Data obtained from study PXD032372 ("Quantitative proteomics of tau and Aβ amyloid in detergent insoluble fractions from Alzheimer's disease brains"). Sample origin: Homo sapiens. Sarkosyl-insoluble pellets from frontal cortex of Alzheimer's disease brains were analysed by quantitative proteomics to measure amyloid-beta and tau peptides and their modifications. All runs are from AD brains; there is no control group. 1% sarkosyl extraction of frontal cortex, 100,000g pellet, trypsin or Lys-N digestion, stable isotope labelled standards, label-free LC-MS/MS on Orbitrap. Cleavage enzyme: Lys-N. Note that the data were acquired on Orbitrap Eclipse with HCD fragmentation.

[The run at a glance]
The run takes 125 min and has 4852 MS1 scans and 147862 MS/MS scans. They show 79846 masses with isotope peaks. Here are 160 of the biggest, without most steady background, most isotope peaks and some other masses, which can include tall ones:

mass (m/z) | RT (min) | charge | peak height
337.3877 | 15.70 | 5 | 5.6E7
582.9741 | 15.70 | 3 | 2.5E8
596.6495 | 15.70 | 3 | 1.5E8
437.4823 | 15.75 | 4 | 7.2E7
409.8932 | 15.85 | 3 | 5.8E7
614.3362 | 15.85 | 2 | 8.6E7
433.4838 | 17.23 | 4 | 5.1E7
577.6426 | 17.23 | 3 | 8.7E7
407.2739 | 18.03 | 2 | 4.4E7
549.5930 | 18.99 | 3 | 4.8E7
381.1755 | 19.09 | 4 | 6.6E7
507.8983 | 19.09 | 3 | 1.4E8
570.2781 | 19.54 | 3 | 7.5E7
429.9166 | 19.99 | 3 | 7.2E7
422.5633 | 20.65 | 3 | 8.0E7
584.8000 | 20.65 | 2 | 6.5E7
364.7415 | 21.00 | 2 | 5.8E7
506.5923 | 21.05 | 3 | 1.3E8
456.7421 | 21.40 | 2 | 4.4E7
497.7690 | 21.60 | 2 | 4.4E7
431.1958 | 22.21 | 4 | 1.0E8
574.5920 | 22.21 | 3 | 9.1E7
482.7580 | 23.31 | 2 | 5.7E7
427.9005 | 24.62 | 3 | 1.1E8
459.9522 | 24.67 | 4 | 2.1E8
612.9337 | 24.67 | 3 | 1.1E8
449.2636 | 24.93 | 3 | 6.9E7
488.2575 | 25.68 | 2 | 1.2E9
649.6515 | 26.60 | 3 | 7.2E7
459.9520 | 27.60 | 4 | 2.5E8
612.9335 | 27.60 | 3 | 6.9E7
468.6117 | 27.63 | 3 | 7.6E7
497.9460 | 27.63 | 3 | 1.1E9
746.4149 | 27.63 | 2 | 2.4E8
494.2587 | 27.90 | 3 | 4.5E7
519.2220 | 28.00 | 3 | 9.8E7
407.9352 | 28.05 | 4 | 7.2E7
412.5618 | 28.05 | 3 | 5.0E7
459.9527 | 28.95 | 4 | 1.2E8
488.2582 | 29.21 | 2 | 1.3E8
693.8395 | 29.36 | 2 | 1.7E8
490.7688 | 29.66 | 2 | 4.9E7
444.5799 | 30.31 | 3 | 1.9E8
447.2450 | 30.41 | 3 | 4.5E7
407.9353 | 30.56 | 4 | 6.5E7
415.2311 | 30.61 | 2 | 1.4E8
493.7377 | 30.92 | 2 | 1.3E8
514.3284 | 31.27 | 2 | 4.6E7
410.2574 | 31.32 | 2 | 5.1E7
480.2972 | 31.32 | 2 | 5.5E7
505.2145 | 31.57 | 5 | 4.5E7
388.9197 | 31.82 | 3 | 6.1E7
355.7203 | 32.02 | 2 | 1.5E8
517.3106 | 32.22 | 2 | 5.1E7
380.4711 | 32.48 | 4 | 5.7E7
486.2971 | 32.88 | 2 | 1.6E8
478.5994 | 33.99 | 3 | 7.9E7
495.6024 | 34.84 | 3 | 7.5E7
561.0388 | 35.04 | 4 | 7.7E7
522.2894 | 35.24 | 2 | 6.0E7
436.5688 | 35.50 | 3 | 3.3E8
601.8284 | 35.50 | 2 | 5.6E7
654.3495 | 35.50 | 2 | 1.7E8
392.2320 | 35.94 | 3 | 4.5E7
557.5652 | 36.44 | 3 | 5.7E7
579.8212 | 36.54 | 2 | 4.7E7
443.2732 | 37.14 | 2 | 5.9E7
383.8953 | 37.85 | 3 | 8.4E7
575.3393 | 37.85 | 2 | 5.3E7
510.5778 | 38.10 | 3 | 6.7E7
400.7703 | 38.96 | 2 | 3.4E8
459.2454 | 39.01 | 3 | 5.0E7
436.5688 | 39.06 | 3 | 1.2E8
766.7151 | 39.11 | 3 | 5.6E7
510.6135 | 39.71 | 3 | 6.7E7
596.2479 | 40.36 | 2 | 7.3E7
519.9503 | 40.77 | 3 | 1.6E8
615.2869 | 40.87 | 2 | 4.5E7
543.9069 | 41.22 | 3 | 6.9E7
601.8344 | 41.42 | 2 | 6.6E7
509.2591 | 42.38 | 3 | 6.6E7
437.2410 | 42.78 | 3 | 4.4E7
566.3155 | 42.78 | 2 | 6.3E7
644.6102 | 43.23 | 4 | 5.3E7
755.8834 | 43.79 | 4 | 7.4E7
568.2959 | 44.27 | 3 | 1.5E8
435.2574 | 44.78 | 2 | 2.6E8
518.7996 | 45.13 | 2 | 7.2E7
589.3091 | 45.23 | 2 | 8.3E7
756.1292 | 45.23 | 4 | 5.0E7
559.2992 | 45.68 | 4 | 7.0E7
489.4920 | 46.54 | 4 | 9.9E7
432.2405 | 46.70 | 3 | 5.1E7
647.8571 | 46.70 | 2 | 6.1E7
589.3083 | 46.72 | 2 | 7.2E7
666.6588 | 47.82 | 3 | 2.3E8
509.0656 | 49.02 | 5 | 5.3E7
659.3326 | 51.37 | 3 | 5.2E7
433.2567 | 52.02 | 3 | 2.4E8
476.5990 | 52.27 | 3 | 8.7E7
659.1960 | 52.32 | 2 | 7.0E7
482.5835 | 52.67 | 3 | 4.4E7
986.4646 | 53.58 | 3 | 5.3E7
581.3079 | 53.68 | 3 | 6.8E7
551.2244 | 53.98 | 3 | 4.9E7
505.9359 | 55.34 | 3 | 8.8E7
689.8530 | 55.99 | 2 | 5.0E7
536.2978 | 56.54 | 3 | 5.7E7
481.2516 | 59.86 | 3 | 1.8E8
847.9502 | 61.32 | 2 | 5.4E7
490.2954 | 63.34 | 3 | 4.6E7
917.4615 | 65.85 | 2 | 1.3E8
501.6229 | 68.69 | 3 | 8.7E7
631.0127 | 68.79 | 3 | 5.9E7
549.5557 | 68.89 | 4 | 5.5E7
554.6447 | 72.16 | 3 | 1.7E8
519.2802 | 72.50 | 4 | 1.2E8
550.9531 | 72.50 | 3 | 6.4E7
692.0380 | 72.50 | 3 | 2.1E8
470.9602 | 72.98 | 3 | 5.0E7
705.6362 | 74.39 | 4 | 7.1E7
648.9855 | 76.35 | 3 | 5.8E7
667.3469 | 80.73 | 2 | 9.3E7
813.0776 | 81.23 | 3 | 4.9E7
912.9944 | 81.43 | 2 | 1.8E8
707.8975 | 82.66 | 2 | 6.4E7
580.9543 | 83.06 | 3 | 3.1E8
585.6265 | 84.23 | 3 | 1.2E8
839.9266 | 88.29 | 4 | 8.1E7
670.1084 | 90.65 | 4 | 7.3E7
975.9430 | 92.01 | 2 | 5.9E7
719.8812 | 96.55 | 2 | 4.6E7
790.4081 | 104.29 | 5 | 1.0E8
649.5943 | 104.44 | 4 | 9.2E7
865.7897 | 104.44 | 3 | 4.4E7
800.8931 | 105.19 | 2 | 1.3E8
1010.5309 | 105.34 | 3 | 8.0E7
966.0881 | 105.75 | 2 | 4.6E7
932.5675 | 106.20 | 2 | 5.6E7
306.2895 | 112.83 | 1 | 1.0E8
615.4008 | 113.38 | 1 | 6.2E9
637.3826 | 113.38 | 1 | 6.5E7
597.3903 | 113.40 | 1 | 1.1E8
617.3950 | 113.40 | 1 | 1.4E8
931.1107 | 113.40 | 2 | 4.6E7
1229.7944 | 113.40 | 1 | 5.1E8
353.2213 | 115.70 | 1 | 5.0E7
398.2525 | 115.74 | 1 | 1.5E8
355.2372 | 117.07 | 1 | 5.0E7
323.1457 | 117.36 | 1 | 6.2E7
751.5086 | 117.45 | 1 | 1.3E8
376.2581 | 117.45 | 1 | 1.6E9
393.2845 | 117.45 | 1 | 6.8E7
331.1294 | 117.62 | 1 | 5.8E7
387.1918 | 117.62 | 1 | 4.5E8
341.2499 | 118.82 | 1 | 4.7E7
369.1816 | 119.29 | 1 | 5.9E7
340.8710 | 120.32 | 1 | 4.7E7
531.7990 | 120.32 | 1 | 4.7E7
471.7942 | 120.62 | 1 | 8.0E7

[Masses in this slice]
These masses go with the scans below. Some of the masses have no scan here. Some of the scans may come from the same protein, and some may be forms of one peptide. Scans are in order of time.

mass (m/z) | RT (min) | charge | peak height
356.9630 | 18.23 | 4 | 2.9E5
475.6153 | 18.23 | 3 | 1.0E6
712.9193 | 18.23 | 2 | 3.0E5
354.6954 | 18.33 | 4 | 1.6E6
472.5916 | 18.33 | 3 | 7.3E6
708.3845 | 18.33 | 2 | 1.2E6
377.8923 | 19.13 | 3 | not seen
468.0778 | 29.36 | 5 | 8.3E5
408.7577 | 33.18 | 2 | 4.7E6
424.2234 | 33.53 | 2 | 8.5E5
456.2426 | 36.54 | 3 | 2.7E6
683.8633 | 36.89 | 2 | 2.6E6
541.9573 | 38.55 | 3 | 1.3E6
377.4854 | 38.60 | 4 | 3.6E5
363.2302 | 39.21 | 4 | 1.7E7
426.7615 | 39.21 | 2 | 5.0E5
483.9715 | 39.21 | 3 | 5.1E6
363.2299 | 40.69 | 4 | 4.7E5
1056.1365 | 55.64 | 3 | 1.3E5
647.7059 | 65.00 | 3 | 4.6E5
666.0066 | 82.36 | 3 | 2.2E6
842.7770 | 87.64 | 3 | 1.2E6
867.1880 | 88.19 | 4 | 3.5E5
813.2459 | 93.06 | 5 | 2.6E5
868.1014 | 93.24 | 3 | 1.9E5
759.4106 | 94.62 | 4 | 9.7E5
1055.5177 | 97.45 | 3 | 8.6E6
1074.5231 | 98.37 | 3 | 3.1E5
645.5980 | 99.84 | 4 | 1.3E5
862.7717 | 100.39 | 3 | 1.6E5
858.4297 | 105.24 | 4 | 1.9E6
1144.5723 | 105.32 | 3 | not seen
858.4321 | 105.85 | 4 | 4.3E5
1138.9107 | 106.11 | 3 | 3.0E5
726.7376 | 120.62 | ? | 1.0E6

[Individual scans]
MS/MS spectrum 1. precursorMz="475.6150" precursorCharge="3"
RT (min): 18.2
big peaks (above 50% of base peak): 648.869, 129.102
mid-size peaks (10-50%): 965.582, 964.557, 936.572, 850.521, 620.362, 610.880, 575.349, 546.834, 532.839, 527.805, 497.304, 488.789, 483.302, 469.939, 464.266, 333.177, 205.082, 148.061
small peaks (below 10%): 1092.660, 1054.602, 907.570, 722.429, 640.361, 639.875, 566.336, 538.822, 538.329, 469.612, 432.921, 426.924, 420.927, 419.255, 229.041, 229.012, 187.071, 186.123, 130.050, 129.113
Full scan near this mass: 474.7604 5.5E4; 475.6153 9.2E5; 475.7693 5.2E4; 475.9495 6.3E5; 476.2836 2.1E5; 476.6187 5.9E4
Annotation:
148.061: y1
205.082: y2
333.177: y3
1054.602: y10
527.805: y10++
620.362: y12++
648.869: y13++
186.123: b2
497.304: b10++
1092.660: b11
546.834: b11++
610.880: b12++
130.050: y1-H2O
187.071: y2-H2O
639.875: y13-H2O++
640.361: y13-NH3++
488.789: b10-NH3++
538.329: b11-NH3++
469.612: precursor-H2O+++
469.939: precursor-NH3+++
129.113: imm R
Peptide candidates:
1. KGGKGPVRNVVKGE (near certain, 99%)
From: Tropomodulin-2 (TMOD2, Q9NZR1)

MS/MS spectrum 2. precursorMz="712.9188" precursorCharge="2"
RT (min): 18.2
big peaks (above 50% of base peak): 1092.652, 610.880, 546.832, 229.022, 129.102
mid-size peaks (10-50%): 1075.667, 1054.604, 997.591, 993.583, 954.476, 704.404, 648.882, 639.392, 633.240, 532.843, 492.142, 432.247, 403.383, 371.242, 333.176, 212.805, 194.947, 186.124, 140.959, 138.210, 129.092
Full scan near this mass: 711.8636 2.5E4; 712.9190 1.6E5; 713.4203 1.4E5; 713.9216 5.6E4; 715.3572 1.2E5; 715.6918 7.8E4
Same neutral mass as scan 1, at another charge and at about the same time. Recurring here: that scan's b2, b11, b11++, b12++, y3, y10 and y13++.
Annotation:
333.176: y3
432.247: y4
997.591: y9
1054.604: y10
648.882: y13++
186.124: b2
371.242: b4
993.583: b10
1092.652: b11
546.832: b11++
610.880: b12++
639.392: b13++
704.404: precursor-NH3++
Peptide candidates:
1. KGGKGPVRNVVKGE (near certain, 99%)
From: Tropomodulin-2 (TMOD2, Q9NZR1)

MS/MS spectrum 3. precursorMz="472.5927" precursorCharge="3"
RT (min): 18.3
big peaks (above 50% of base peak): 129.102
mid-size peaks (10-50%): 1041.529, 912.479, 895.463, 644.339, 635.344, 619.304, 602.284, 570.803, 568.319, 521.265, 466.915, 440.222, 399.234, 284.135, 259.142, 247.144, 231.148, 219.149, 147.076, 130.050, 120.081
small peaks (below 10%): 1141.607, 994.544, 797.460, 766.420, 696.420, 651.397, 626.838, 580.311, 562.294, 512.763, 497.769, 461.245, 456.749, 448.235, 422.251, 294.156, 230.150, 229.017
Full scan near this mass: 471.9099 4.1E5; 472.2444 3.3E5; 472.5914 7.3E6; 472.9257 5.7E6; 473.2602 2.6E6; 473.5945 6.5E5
Annotation:
147.076: y1
284.135: y2
440.222: y4
568.319: y5
696.420: y6
797.460: y7
399.234: y7++
912.479: y8
456.749: y8++
1041.529: y9
521.265: y9++
570.803: y10++
644.339: y11++
619.304: b5
635.344: b11++
130.050: y1-NH3
895.463: y8-NH3
448.235: y8-NH3++
512.763: y9-NH3++
562.294: y10-NH3++
259.142: b2-NH3
602.284: b5-NH3
626.838: b11-NH3++
466.915: precursor-NH3+++
219.149: int(FV-CO)
230.150: int(TK)
247.144: int(FV)
294.156: int(GVH)
422.251: int(KGVH)
120.081: imm F
Peptide candidates:
1. KFVEDTKKGVHQ (near certain, 99%)
From: Carbonyl reductase [NADPH] 1 (CBR1, P16152)

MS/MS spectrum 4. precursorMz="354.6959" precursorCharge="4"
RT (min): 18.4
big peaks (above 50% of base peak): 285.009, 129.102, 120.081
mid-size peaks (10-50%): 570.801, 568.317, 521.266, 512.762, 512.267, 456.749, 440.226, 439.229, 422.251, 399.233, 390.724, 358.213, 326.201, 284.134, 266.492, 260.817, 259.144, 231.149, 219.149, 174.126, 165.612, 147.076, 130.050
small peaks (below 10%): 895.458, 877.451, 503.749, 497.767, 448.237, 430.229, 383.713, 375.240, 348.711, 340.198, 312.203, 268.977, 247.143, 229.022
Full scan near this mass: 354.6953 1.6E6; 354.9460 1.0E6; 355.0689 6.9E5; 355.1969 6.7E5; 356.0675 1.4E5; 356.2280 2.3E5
Same neutral mass as scan 3, in a different charge state and at about the same time. Shared peaks include scan 3's y1, y2, y4, y5, y7++, y8++, y9++ and y10++.
Annotation:
147.076: y1
284.134: y2
440.226: y4
568.317: y5
348.711: y6++
399.233: y7++
266.492: y7+++
456.749: y8++
521.266: y9++
570.801: y10++
375.240: b3
130.050: y1-NH3
340.198: y6-NH3++
390.724: y7-NH3++
895.458: y8-NH3
448.237: y8-NH3++
512.267: y9-H2O++
512.762: y9-NH3++
259.144: b2-NH3
358.213: b3-NH3
219.149: int(FV-CO)
247.143: int(FV)
422.251: int(KGVH)
120.081: imm F
Peptide candidates:
1. KFVEDTKKGVHQ (near certain, 99%)
From: Carbonyl reductase [NADPH] 1 (CBR1, P16152)

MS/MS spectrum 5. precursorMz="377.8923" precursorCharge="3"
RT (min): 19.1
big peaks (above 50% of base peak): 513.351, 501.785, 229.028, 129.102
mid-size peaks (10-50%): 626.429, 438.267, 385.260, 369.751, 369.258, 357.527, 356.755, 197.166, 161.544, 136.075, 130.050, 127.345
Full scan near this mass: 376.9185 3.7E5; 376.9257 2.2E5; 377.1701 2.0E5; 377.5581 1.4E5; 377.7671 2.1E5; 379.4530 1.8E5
Annotation:
129.102: b2++
385.260: b3
513.351: b4
626.429: b5
130.050: y1-H2O
Peptide candidates:
1. KKQKLMARE (toss-up, 40%)
From: Large ribosomal subunit protein uL22 (RPL17, P18621), if the peptide is right

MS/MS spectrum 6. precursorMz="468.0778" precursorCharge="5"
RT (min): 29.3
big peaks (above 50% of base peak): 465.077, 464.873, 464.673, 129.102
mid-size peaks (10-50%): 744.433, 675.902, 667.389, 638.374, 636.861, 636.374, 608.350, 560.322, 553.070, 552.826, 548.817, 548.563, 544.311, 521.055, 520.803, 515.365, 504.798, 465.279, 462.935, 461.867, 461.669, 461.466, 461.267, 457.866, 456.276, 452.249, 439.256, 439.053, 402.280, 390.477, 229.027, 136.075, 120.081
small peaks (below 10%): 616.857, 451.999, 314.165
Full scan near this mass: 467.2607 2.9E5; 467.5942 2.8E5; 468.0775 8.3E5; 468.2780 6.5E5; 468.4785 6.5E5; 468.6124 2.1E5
Annotation:
402.280: y3
515.365: y4
744.433: y6
544.311: y9++
636.374: y11++
675.902: b13++
129.102: y1-H2O
120.081: b2-H2O++
560.322: b11-NH3++
616.857: b12-NH3++
667.389: b13-NH3++
464.673: precursor-NH3^5
464.873: precursor-NH3^5 isotope
465.077: precursor-NH3^5 2nd isotope
465.279: precursor-NH3^5 3rd isotope
Peptide candidates:
1. KQGPRTRVAAAITKNNDLVRK (very likely, 90%)
From: Tropomodulin-2 (TMOD2, Q9NZR1)

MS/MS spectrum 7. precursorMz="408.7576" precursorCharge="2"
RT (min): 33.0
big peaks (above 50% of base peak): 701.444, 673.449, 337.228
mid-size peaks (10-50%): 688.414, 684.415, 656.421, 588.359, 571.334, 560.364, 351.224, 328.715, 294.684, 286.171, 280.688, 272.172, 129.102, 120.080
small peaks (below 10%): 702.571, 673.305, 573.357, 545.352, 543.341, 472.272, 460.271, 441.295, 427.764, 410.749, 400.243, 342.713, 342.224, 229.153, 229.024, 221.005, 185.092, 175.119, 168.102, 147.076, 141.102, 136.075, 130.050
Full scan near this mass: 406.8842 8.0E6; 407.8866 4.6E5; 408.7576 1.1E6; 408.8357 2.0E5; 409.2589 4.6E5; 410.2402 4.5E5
Annotation:
229.153: y2
688.414: y6
342.224: b3
441.295: b4
588.359: b5
294.684: b5++
701.444: b6
351.224: b6++
571.334: b5-NH3
286.171: b5-NH3++
684.415: b6-NH3
342.713: b6-NH3++
560.364: a5
673.449: a6
400.243: precursor-NH3++
120.080: imm F
Peptide candidates:
1. KGRVFIP (very likely, 90%)
From: Tropomodulin-2 (TMOD2, Q9NZR1)

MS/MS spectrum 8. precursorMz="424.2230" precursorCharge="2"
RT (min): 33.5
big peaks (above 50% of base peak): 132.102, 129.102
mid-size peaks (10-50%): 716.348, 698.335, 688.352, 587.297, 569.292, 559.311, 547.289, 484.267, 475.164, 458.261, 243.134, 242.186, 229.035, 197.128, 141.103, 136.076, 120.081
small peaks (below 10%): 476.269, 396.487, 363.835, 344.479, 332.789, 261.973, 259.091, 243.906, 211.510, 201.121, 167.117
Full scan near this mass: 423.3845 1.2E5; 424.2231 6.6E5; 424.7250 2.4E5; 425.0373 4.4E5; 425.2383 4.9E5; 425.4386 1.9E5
Annotation:
132.102: y1
242.186: b2
458.261: b4
587.297: b5
716.348: b6
243.134: y2-H2O
569.292: b5-H2O
698.335: b6-H2O
559.311: a5
688.352: a6
259.091: int(EE)
475.164: int(SEEE)
Peptide candidates:
1. KLSEEEL (likely, 65%)
2. KISEEEL (long shot, 15%)
The I/L forms fit the peaks equally well.
From: Tropomodulin-2 (TMOD2, Q9NZR1) (or a close relative), if the peptide is right

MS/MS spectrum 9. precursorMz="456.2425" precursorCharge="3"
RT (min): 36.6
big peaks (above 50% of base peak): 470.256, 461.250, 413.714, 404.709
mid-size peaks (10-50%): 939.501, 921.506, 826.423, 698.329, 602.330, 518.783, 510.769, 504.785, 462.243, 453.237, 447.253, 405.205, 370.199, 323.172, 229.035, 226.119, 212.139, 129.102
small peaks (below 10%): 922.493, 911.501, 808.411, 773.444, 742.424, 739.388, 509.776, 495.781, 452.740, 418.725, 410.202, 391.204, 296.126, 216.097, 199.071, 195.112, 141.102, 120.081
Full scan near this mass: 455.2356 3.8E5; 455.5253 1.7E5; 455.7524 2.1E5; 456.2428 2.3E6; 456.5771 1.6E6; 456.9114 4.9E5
Annotation:
602.330: b5
739.388: b6
370.199: b6++
826.423: b7
413.714: b7++
939.501: b8
470.256: b8++
518.783: b9++
216.097: y2-H2O
410.202: y4-H2O
808.411: b7-H2O
404.709: b7-H2O++
405.205: b7-NH3++
461.250: b8-H2O++
509.776: b9-H2O++
195.112: int(PP)
226.119: int(PQ)
323.172: int(PPQ)
Peptide candidates:
1. KIC(cam)SLHSLPPQS (very likely, 90%)
From: ATP synthase F(0) complex subunit 8 (MT-ATP8, P03928)

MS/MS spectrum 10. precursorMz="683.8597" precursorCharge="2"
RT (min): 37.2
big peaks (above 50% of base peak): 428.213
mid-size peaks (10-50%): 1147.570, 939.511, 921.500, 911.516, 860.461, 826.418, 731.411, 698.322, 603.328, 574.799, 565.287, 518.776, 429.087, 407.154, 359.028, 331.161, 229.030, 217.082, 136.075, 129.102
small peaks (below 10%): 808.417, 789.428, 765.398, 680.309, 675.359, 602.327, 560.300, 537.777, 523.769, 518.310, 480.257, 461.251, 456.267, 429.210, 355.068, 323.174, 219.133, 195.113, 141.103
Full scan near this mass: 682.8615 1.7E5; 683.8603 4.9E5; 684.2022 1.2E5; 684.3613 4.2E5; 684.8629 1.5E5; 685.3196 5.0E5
The same neutral mass as scan 9, in a different charge state. Shared peaks include that scan's b5, b7, b8 and b9++.
Annotation:
331.161: y3
428.213: y4
765.398: y7
602.327: b5
826.418: b7
939.511: b8
518.776: b9++
217.082: y2-NH3
860.461: y8-H2O
808.417: b7-H2O
921.500: b8-H2O
461.251: b8-H2O++
911.516: a8
675.359: precursor-NH3++
195.113: int(PP)
Peptide candidates:
1. KIC(cam)SLHSLPPQS (very likely, 90%)
From: ATP synthase F(0) complex subunit 8 (MT-ATP8, P03928)

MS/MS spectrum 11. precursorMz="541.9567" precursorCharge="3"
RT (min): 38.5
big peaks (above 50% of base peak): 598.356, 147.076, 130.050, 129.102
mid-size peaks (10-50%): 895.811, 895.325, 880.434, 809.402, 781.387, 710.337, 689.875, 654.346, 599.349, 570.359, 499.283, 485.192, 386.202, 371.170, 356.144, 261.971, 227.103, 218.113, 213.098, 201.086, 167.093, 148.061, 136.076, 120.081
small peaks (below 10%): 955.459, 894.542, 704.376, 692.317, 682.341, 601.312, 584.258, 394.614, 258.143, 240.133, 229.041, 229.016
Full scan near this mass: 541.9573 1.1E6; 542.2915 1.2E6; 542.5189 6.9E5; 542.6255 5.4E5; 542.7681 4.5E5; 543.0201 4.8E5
Annotation:
147.076: y1
218.113: y2
258.143: b2
386.202: b3
499.283: b4
598.356: b5
654.346: b11++
130.050: y1-NH3
201.086: y2-NH3
240.133: b2-H2O
570.359: a5
356.144: int(PEE)
584.258: int(PEEEV)
710.337: int(PKPEEE)
Peptide candidates:
1. KEQIVPKPEEEVAQ (near certain, 99%)
From: Large ribosomal subunit protein uL22 (RPL17, P18621)

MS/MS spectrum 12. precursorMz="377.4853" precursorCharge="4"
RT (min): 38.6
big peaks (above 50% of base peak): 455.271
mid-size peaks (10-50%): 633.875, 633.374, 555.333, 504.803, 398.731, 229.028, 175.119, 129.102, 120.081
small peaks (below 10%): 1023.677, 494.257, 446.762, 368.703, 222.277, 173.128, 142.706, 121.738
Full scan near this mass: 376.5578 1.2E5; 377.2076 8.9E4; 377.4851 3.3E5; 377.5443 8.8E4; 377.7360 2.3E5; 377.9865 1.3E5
Annotation:
175.119: y1
398.731: y6++
455.271: y7++
504.803: y8++
555.333: y9++
633.374: y11++
446.762: y7-NH3++
633.875: y11++ isotope
Peptide candidates:
1. KIGVTVLSRIH(cam)AR (likely, 70%)
From: Carbonyl reductase [NADPH] 1 (CBR1, P16152), if the peptide is right

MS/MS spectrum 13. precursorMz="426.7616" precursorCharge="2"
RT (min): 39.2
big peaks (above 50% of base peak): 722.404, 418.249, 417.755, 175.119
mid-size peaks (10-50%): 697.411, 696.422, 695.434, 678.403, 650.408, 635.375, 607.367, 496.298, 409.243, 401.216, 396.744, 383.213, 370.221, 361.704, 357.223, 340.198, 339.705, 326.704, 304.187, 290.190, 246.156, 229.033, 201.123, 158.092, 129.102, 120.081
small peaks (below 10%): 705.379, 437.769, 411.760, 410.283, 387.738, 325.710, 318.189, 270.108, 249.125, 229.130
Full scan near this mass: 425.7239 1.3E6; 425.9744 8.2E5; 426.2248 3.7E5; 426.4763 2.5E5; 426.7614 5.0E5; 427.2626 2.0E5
Annotation:
175.119: y1
246.156: y2
383.213: y3
496.298: y4
326.704: y5++
370.221: y6++
201.123: b2
357.223: b3
607.367: b5
304.187: b5++
678.403: b6
339.705: b6++
158.092: y1-NH3
229.130: y2-NH3
635.375: y5-NH3
318.189: y5-NH3++
722.404: y6-NH3
361.704: y6-NH3++
340.198: b3-NH3
650.408: a6
417.755: precursor-H2O++
418.249: precursor-NH3++
Peptide candidates:
1. LSRIHAR (near certain, 99%)
From: Carbonyl reductase [NADPH] 1 (CBR1, P16152)

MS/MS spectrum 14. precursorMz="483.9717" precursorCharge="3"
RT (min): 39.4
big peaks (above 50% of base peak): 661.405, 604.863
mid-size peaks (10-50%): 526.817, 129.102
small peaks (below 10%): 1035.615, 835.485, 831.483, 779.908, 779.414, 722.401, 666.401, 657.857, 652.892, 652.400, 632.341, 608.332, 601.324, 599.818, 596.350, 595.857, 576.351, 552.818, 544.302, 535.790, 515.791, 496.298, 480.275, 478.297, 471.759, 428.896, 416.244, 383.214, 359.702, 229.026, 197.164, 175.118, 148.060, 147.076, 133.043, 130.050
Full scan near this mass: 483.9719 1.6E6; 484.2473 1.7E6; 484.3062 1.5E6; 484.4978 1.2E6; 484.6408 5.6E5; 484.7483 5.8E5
Relative to scan 13, the neutral mass is about 597.38 Da heavier. The two peak together, so the shorter may have broken off the longer in the ion source. The peaks in common include that scan's y1, y3 and y4.
Annotation:
175.118: y1
383.214: y3
496.298: y4
652.400: y5
526.817: y9++
576.351: y10++
604.863: y11++
661.405: y12++
722.401: y6-NH3
835.485: y7-NH3
595.857: y11-H2O++
596.350: y11-NH3++
652.892: y12-NH3++
478.297: precursor-NH3+++
Peptide candidates:
1. KIGVTVLSRIHAR (near certain, 99%)
From: Carbonyl reductase [NADPH] 1 (CBR1, P16152)

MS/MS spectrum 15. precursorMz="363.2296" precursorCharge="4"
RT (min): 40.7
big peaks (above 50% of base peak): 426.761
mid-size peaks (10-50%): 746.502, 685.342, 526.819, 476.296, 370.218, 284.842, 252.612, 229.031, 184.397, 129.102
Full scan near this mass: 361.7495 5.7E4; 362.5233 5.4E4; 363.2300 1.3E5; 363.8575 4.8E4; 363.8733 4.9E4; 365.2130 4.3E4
Annotation:
370.218: y6++
426.761: y7++
284.842: y7+++
476.296: y8++
526.819: y9++
Peptide candidates:
1. KIGVTVLSRIHAR (very likely, 90%)
From: Carbonyl reductase [NADPH] 1 (CBR1, P16152)

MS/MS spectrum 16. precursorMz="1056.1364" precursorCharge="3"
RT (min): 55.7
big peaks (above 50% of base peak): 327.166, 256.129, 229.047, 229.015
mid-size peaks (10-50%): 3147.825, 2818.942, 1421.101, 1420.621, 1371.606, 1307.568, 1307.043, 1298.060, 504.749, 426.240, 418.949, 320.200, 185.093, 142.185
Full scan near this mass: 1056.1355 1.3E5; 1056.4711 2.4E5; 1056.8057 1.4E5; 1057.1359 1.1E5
Annotation:
1307.043: y30++
1420.621: y32++
185.093: b2
256.129: b3
327.166: b4
426.240: b5
1298.060: y30-H2O++
504.749: b12-NH3++
Peptide candidates:
1. (ac)-AAAAVQGGRSGGSGGC(cam)SGAGGASNC(cam)GTGSGRSGLLD (toss-up, 60%)
From: Signal peptidase complex subunit 2 (SPCS2, Q15005), if the peptide is right

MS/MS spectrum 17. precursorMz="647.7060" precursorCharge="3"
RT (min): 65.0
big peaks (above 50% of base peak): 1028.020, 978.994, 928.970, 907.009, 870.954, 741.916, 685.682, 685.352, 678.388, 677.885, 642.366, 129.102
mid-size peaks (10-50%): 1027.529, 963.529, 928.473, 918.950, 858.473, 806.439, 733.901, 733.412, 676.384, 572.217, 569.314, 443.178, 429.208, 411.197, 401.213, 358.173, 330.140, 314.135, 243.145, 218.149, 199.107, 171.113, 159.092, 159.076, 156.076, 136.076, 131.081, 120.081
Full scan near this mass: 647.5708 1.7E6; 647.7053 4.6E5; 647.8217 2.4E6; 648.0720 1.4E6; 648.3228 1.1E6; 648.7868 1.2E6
Annotation:
676.384: y6
963.529: y9
858.473: y16++
907.009: y17++
733.412: b14-H2O++
733.901: b14-NH3++
Peptide candidates:
1. KPQGRVVNVSSIMSVRAL (toss-up, 60%)
From: Carbonyl reductase [NADPH] 1 (CBR1, P16152), if the peptide is right

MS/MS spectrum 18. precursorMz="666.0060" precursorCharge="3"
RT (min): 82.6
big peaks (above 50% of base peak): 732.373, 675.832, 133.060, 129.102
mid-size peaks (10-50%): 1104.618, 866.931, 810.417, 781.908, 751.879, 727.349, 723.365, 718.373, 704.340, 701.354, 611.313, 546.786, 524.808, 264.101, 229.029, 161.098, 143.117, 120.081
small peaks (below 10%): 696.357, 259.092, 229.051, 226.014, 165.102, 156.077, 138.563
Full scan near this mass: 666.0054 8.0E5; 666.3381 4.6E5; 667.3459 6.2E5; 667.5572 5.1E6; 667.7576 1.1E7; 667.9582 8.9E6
Annotation:
133.060: y1
264.101: y2
546.786: b9++
611.313: b10++
675.832: b11++
732.373: b12++
781.908: b13++
810.417: b14++
723.365: b12-H2O++
259.092: int(EE)
120.081: imm F
Peptide candidates:
1. KFRSETITEEELVGLMN (near certain, 99%)
From: Carbonyl reductase [NADPH] 1 (CBR1, P16152)

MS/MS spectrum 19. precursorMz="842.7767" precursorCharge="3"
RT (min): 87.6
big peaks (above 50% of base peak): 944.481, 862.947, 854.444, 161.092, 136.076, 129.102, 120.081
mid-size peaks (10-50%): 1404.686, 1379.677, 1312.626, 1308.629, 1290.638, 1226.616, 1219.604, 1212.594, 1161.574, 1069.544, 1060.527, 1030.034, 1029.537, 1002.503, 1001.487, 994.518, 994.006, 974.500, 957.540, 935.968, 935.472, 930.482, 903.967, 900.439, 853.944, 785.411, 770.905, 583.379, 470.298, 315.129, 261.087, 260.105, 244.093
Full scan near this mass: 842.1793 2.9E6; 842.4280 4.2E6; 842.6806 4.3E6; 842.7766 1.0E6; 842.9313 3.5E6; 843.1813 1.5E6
Annotation:
957.540: b8
260.105: y2-H2O
261.087: y2-NH3
994.518: b18-H2O++
120.081: imm F
Peptide candidates:
1. KVKPVFEEPPNPTNVEISLQQM as its M+2 isotope (toss-up, 50%)
2. KVKPVFEEPPNPTN(deam)VEISLQQM as its M+1 isotope (long shot, 5%)
A deamidated peptide is hard to tell from a heavier isotope of the unmodified one.
From: Tropomodulin-2 (TMOD2, Q9NZR1), if the peptide is right

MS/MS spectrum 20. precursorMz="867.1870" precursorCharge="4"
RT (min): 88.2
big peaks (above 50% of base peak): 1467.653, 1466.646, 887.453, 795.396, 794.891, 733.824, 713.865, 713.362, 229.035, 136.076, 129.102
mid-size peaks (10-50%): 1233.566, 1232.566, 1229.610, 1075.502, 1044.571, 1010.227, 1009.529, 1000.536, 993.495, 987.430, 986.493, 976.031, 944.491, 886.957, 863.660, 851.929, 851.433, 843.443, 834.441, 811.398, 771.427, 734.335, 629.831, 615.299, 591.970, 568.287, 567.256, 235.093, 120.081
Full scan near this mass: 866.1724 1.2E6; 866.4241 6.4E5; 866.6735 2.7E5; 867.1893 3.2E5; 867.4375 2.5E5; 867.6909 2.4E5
Annotation:
235.093: y2
1466.646: y14
733.824: y14++
1229.610: b12
615.299: b12++
713.362: b14++
794.891: b15++
851.433: b16++
886.957: b17++
120.081: imm F
136.076: imm Y
713.865: b14++ isotope
795.396: b15++ isotope
851.929: b16++ isotope
887.453: b17++ isotope
1467.653: y14 isotope
Peptide candidates:
1. KATKSPEEGAETPVYLALLPPDAEGPHGQFVSE as its M+1 isotope (toss-up, 60%)
From: Carbonyl reductase [NADPH] 1 (CBR1, P16152), if the peptide is right

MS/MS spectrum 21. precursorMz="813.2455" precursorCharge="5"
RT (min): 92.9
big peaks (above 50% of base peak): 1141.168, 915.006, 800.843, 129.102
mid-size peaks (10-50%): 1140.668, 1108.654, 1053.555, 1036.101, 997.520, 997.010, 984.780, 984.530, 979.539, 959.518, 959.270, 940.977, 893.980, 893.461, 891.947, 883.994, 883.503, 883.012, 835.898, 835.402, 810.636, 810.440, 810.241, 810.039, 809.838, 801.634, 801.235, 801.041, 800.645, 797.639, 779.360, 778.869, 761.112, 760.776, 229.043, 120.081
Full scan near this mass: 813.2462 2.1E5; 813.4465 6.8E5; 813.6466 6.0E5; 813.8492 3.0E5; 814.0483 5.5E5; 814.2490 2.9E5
Annotation:
979.539: y9
915.006: y17++
1140.668: y21++
760.776: y21+++
778.869: b13++
835.402: b14++
891.947: b15++
997.010: b17++
1053.555: b18++
883.012: y17-CH4SO++
779.360: b7-NH3
809.838: precursor-NH3^5
120.081: imm F
810.039: precursor-NH3^5 isotope
810.241: precursor-NH3^5 2nd isotope
810.440: precursor-NH3^5 3rd isotope
835.898: b14++ isotope
997.520: b17++ isotope
1141.168: y21++ isotope
Peptide candidates:
1. KTNFFGTRDVC(cam)TELLPLIKPQGRVVNVSSIM(ox)SVRAL (toss-up, 60%)
From: Carbonyl reductase [NADPH] 1 (CBR1, P16152), if the peptide is right

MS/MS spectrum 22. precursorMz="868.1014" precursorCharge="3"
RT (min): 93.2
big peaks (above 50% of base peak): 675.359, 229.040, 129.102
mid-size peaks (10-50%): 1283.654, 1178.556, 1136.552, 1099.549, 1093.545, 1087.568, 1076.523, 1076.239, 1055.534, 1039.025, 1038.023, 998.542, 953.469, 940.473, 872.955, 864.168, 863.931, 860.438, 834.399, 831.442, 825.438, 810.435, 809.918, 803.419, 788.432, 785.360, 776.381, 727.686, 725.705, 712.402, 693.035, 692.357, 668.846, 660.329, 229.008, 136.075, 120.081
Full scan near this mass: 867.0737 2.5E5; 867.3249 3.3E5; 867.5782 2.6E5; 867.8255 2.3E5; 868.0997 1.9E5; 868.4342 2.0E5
Annotation:
675.359: y6
788.432: y7
1093.545: y10
660.329: y12++
712.402: b6
1055.534: b9
1283.654: b11
834.399: b15++
1076.523: y10-NH3
120.081: b2-H2O++
Peptide candidates:
1. KQLENVLDDLDPESAM(ox)LPAGFRQ (very likely, 90%)
From: Tropomodulin-2 (TMOD2, Q9NZR1)

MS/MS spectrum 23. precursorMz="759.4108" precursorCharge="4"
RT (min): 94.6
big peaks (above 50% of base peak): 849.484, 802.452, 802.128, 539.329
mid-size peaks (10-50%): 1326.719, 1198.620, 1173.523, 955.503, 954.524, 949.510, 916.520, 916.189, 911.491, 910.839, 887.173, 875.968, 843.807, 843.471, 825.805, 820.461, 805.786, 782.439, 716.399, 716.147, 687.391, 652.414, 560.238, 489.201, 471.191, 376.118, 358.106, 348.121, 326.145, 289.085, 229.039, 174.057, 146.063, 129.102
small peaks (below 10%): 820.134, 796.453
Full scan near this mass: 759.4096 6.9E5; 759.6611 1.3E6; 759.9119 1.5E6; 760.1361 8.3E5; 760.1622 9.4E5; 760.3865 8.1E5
Annotation:
802.128: y20+++
825.805: y21+++
849.484: y22+++
887.173: y23+++
916.189: y24+++
687.391: y24++++
954.524: y25+++
716.147: y25++++
174.057: b1
289.085: b2
376.118: b3
489.201: b4
560.238: b5
955.503: b17++
358.106: b3-H2O
471.191: b4-H2O
146.063: a1
348.121: a3
716.399: y25++++ isotope
916.520: y24+++ isotope
Peptide candidates:
1. (ac)-MDSLAAPQDRLVEQLLSPRTQAQRRL (very likely, 90%)
From: Isoform 2 of Septin-5 (SEPTIN5, Q99719-2)

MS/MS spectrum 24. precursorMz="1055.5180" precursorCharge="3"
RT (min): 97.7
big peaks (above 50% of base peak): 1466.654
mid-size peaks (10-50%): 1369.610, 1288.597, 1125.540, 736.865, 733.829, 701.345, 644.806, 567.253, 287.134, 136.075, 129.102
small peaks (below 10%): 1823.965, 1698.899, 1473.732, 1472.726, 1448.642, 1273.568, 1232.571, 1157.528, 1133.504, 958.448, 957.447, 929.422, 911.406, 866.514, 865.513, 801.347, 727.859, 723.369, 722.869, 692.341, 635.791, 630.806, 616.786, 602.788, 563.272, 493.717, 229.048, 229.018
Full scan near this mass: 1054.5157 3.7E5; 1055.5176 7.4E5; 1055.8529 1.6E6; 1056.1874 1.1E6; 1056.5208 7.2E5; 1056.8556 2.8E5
Annotation:
957.447: y9
1157.528: y11
1369.610: y13
1466.654: y14
733.829: y14++
929.422: b9
1125.540: b11
563.272: b11++
1288.597: b12
644.806: b12++
701.345: b13++
1472.726: b14
736.865: b14++
1698.899: b16
1448.642: y14-H2O
911.406: b9-H2O
635.791: b12-H2O++
692.341: b13-H2O++
727.859: b14-H2O++
136.075: imm Y
958.448: y9 isotope
1473.732: b14 isotope
Peptide candidates:
1. KSPEEGAETPVYLALLPPDAEGPHGQFVSE (very likely, 90%)
From: Carbonyl reductase [NADPH] 1 (CBR1, P16152)

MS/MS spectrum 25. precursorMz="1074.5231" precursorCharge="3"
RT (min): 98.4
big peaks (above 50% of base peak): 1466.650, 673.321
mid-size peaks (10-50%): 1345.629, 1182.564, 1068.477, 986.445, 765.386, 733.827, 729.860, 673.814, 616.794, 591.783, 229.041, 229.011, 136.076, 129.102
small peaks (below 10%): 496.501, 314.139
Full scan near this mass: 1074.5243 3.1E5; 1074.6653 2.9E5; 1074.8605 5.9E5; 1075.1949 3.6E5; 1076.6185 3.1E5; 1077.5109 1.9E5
Annotation:
1466.650: y14
733.827: y14++
986.445: b9
1182.564: b11
591.783: b11++
1345.629: b12
673.321: b12++
729.860: b13++
765.386: b14++
1068.477: y10-H2O
136.076: imm Y
Peptide candidates:
1. (cam)-KSPEEGAETPVYLALLPPDAEGPHGQFVSE (long shot, 10%)
2. KSPEE(cam)GAETPVYLALLPPDAEGPHGQFVSE (long shot, 10%)
3. KSPE(cam)EGAETPVYLALLPPDAEGPHGQFVSE (long shot, 10%)
4. KSPEEGAE(cam)TPVYLALLPPDAEGPHGQFVSE (long shot, 10%)
Same sequence; the site is what is uncertain.
From: Carbonyl reductase [NADPH] 1 (CBR1, P16152), if the peptide is right

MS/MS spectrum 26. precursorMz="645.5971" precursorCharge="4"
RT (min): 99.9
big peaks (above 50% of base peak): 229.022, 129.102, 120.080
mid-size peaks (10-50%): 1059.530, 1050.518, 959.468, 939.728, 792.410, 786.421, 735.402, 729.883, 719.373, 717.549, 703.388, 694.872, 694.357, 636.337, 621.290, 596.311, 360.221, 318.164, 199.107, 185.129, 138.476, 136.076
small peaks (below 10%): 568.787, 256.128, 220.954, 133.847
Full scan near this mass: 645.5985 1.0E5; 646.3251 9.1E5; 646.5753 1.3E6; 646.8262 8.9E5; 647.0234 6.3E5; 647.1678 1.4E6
Annotation:
360.221: y3
719.373: y6
694.872: y13++
596.311: b11++
694.357: b13++
729.883: b14++
786.421: b15++
1059.530: b10-NH3
120.080: imm F
Peptide candidates:
1. KFSLAATRSNDPVAIAFADMLKVN (very likely, 90%)
From: Tropomodulin-2 (TMOD2, Q9NZR1)

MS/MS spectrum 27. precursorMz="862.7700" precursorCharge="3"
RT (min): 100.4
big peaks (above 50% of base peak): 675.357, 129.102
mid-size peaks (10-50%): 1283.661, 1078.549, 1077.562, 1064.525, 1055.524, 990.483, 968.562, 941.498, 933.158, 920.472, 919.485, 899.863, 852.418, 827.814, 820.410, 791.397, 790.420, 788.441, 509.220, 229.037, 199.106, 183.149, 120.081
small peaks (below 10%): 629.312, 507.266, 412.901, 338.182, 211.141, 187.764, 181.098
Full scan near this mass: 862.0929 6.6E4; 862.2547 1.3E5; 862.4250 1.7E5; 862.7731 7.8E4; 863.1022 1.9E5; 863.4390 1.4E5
Compared with scan 22, this peptide measures about 15.99 Da lighter. Recurring here: scan 22's b9, b11, y6 and y7. Shifted by that mass: scan 22's y10 to 1077.562.
Annotation:
507.266: y4
675.357: y6
338.182: y6++
788.441: y7
919.485: y8
1077.562: y10
1055.524: b9
1283.661: b11
120.081: b2-H2O++
Peptide candidates:
1. KQLENVLDDLDPESAMLPAGFRQ (very likely, 90%)
From: Tropomodulin-2 (TMOD2, Q9NZR1)

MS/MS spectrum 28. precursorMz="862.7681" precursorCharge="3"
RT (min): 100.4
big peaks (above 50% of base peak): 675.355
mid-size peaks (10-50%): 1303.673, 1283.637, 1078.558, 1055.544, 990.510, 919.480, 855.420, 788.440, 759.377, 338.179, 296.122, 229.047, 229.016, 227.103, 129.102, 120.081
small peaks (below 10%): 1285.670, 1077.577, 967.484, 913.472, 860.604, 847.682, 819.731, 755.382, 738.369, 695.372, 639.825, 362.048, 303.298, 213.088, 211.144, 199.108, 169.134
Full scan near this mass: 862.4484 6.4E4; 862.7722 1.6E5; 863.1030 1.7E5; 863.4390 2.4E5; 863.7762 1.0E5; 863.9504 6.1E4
Same precursor as scan 27 and at about the same time. Recurring here: that scan's b9, b11, y6, y6++, y7 and y8.
Annotation:
675.355: y6
338.179: y6++
788.440: y7
919.480: y8
990.510: y9
1055.544: b9
1283.637: b11
755.382: b13++
120.081: b2-H2O++
695.372: b6-NH3
199.108: int(PE-CO)
211.144: int(LP)
213.088: int(DP)
227.103: int(PE)
Peptide candidates:
1. KQLENVLDDLDPESAMLPAGFRQ (very likely, 90%)
From: Tropomodulin-2 (TMOD2, Q9NZR1)

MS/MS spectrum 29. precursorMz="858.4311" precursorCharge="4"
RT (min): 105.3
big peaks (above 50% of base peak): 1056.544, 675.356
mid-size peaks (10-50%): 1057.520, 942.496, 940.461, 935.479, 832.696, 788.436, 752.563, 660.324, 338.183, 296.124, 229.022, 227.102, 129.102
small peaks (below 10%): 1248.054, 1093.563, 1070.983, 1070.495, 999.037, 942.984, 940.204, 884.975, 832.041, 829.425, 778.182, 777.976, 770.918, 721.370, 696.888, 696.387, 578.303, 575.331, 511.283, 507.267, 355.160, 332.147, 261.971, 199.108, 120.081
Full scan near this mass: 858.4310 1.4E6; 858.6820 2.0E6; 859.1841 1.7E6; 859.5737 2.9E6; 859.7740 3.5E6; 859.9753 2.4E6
Relative to scan 22, this peptide measures about 828.41 Da heavier. The peaks in common include scan 22's y6, y7, y10 and y12++.
Annotation:
507.267: y4
578.303: y5
675.356: y6
338.183: y6++
788.436: y7
935.479: y8
1093.563: y10
660.324: y12++
829.425: b7
721.370: b12++
770.918: b13++
884.975: b15++
942.496: b16++
999.037: b17++
1056.544: b18++
199.108: int(PE-CO)
227.102: int(PE)
120.081: imm F
Peptide candidates:
1. KLSEEELKQLENVLDDLDPESAM(ox)LPAGFRQ (very likely, 90%)
From: Tropomodulin-2 (TMOD2, Q9NZR1)

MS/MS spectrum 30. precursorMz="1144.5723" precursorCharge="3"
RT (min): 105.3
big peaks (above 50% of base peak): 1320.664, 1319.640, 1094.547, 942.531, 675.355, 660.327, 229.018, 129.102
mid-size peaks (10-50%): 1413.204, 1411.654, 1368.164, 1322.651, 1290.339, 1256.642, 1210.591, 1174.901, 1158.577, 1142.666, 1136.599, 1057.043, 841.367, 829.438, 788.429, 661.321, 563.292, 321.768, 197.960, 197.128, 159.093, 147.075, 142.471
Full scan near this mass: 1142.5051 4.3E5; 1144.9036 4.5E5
Annotation:
147.075: y1
675.355: y6
788.429: y7
1319.640: y12
660.327: y12++
829.438: b7
Peptide candidates:
1. KLSEEELKQLENVLDDLDPESAM(ox)LPAGFRQ as its M+1 isotope (toss-up, 55%)
From: Tropomodulin-2 (TMOD2, Q9NZR1), if the peptide is right

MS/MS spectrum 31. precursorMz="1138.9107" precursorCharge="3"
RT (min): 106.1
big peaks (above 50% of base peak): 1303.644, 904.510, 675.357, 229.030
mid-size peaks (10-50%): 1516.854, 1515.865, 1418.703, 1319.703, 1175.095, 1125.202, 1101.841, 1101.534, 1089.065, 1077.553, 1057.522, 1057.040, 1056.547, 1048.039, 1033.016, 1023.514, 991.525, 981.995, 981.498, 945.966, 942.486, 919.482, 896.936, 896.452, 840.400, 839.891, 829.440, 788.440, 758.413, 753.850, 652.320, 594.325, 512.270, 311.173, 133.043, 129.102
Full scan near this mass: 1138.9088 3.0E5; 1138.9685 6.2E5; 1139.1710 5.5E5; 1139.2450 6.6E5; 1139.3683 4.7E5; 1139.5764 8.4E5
Against scan 29, this peptide measures about 15.99 Da lighter. Shared peaks include that scan's b7, b16++, b18++, y6 and y7. Shifted by that mass, divided by the ion's charge: scan 29's y8 to 919.482, y12++ to 652.320.
Annotation:
675.357: y6
788.440: y7
919.482: y8
1077.553: y10
1303.644: y12
652.320: y12++
829.440: b7
942.486: b16++
1056.547: b18++
1048.039: b18-NH3++
1057.040: b18++ isotope
Peptide candidates:
1. KLSEEELKQLENVLDDLDPESAMLPAGFRQ (toss-up, 60%)
From: Tropomodulin-2 (TMOD2, Q9NZR1), if the peptide is right

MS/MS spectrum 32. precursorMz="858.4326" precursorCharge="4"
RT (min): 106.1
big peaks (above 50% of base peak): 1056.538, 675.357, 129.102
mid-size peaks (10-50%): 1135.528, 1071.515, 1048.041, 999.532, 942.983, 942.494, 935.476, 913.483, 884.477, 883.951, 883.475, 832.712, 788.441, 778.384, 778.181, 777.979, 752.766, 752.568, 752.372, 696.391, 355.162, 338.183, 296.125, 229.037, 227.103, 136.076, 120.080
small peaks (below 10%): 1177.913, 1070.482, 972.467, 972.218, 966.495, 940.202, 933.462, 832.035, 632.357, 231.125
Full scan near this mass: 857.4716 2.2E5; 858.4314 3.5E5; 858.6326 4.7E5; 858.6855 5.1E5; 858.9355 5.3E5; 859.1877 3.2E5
Same precursor as scan 29. Shared peaks include scan 29's b18++, y6, y6++, y7 and y8.
Annotation:
675.357: y6
338.183: y6++
788.441: y7
935.476: y8
1056.538: b18++
120.080: imm F
Peptide candidates:
1. KLSEEELKQLENVLDDLDPESAM(ox)LPAGFRQ (toss-up, 60%)
From: Tropomodulin-2 (TMOD2, Q9NZR1), if the peptide is right

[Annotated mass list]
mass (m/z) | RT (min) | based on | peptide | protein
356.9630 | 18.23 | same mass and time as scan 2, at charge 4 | KGGKGPVRNVVKGE | TMOD2
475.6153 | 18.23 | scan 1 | KGGKGPVRNVVKGE | TMOD2
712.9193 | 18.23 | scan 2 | KGGKGPVRNVVKGE | TMOD2
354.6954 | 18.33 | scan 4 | KFVEDTKKGVHQ | CBR1
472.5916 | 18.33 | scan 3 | KFVEDTKKGVHQ | CBR1
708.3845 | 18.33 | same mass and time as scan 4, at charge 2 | KFVEDTKKGVHQ | CBR1
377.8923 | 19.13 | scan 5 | KKQKLMARE (only a guess) | RPL17, if the peptide is right
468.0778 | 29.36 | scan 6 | KQGPRTRVAAAITKNNDLVRK | TMOD2
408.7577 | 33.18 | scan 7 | KGRVFIP | TMOD2
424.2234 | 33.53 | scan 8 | KLSEEEL (uncertain) | TMOD2 (or a close relative), if the peptide is right
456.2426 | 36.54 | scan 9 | KIC(cam)SLHSLPPQS | MT-ATP8
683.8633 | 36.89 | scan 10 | KIC(cam)SLHSLPPQS | MT-ATP8
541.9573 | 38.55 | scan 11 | KEQIVPKPEEEVAQ | RPL17
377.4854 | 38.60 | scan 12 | KIGVTVLSRIH(cam)AR (uncertain) | CBR1, if the peptide is right
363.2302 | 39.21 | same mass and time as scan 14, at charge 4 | KIGVTVLSRIHAR | CBR1
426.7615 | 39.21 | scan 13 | LSRIHAR | CBR1
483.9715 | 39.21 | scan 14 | KIGVTVLSRIHAR | CBR1
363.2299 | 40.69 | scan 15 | KIGVTVLSRIHAR | CBR1
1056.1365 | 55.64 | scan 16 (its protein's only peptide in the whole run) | (ac)-AAAAVQGGRSGGSGGC(cam)SGAGGASNC(cam)GTGSGRSGLLD (uncertain) | SPCS2, if the peptide is right (rests on one peptide)
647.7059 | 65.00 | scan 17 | KPQGRVVNVSSIMSVRAL (uncertain) | CBR1, if the peptide is right
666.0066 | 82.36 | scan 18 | KFRSETITEEELVGLMN | CBR1
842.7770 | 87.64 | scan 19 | KVKPVFEEPPNPTNVEISLQQM as its M+2 isotope (uncertain) | TMOD2, if the peptide is right
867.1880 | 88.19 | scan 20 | KATKSPEEGAETPVYLALLPPDAEGPHGQFVSE as its M+1 isotope (uncertain) | CBR1, if the peptide is right
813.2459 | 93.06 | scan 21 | KTNFFGTRDVC(cam)TELLPLIKPQGRVVNVSSIM(ox)SVRAL (uncertain) | CBR1, if the peptide is right
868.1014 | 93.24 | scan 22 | KQLENVLDDLDPESAM(ox)LPAGFRQ | TMOD2
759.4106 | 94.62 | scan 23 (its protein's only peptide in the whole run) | (ac)-MDSLAAPQDRLVEQLLSPRTQAQRRL | SEPTIN5 (rests on one peptide)
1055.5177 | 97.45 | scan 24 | KSPEEGAETPVYLALLPPDAEGPHGQFVSE | CBR1
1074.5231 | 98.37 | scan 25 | (cam)-KSPEEGAETPVYLALLPPDAEGPHGQFVSE (only a guess) | CBR1, if the peptide is right
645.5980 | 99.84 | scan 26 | KFSLAATRSNDPVAIAFADMLKVN | TMOD2
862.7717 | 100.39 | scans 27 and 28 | KQLENVLDDLDPESAMLPAGFRQ | TMOD2
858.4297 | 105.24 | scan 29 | KLSEEELKQLENVLDDLDPESAM(ox)LPAGFRQ | TMOD2
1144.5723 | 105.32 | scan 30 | KLSEEELKQLENVLDDLDPESAM(ox)LPAGFRQ as its M+1 isotope (uncertain) | TMOD2, if the peptide is right
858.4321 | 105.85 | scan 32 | KLSEEELKQLENVLDDLDPESAM(ox)LPAGFRQ (uncertain) | TMOD2, if the peptide is right
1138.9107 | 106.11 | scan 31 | KLSEEELKQLENVLDDLDPESAMLPAGFRQ (uncertain) | TMOD2, if the peptide is right
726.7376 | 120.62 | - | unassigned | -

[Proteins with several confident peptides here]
- Scans 1, 2, 6, 7, 22, 26, 27, 28 and 29: 6 peptides of Tropomodulin-2 (TMOD2, Q9NZR1). These scans cover residues 23-52, 94-100, 157-170, 230-253 and 323-343 of its 351 residues. Scans 8, 19, 30, 31 and 32 may belong here too.
- Scans 3, 4, 13, 14, 15, 18 and 24: 5 peptides of Carbonyl reductase [NADPH] 1 (CBR1, P16152). These scans cover residues 157-185, 198-210 and 242-271 of its 277 residues. Scans 12, 17, 20, 21 and 25 may belong here too.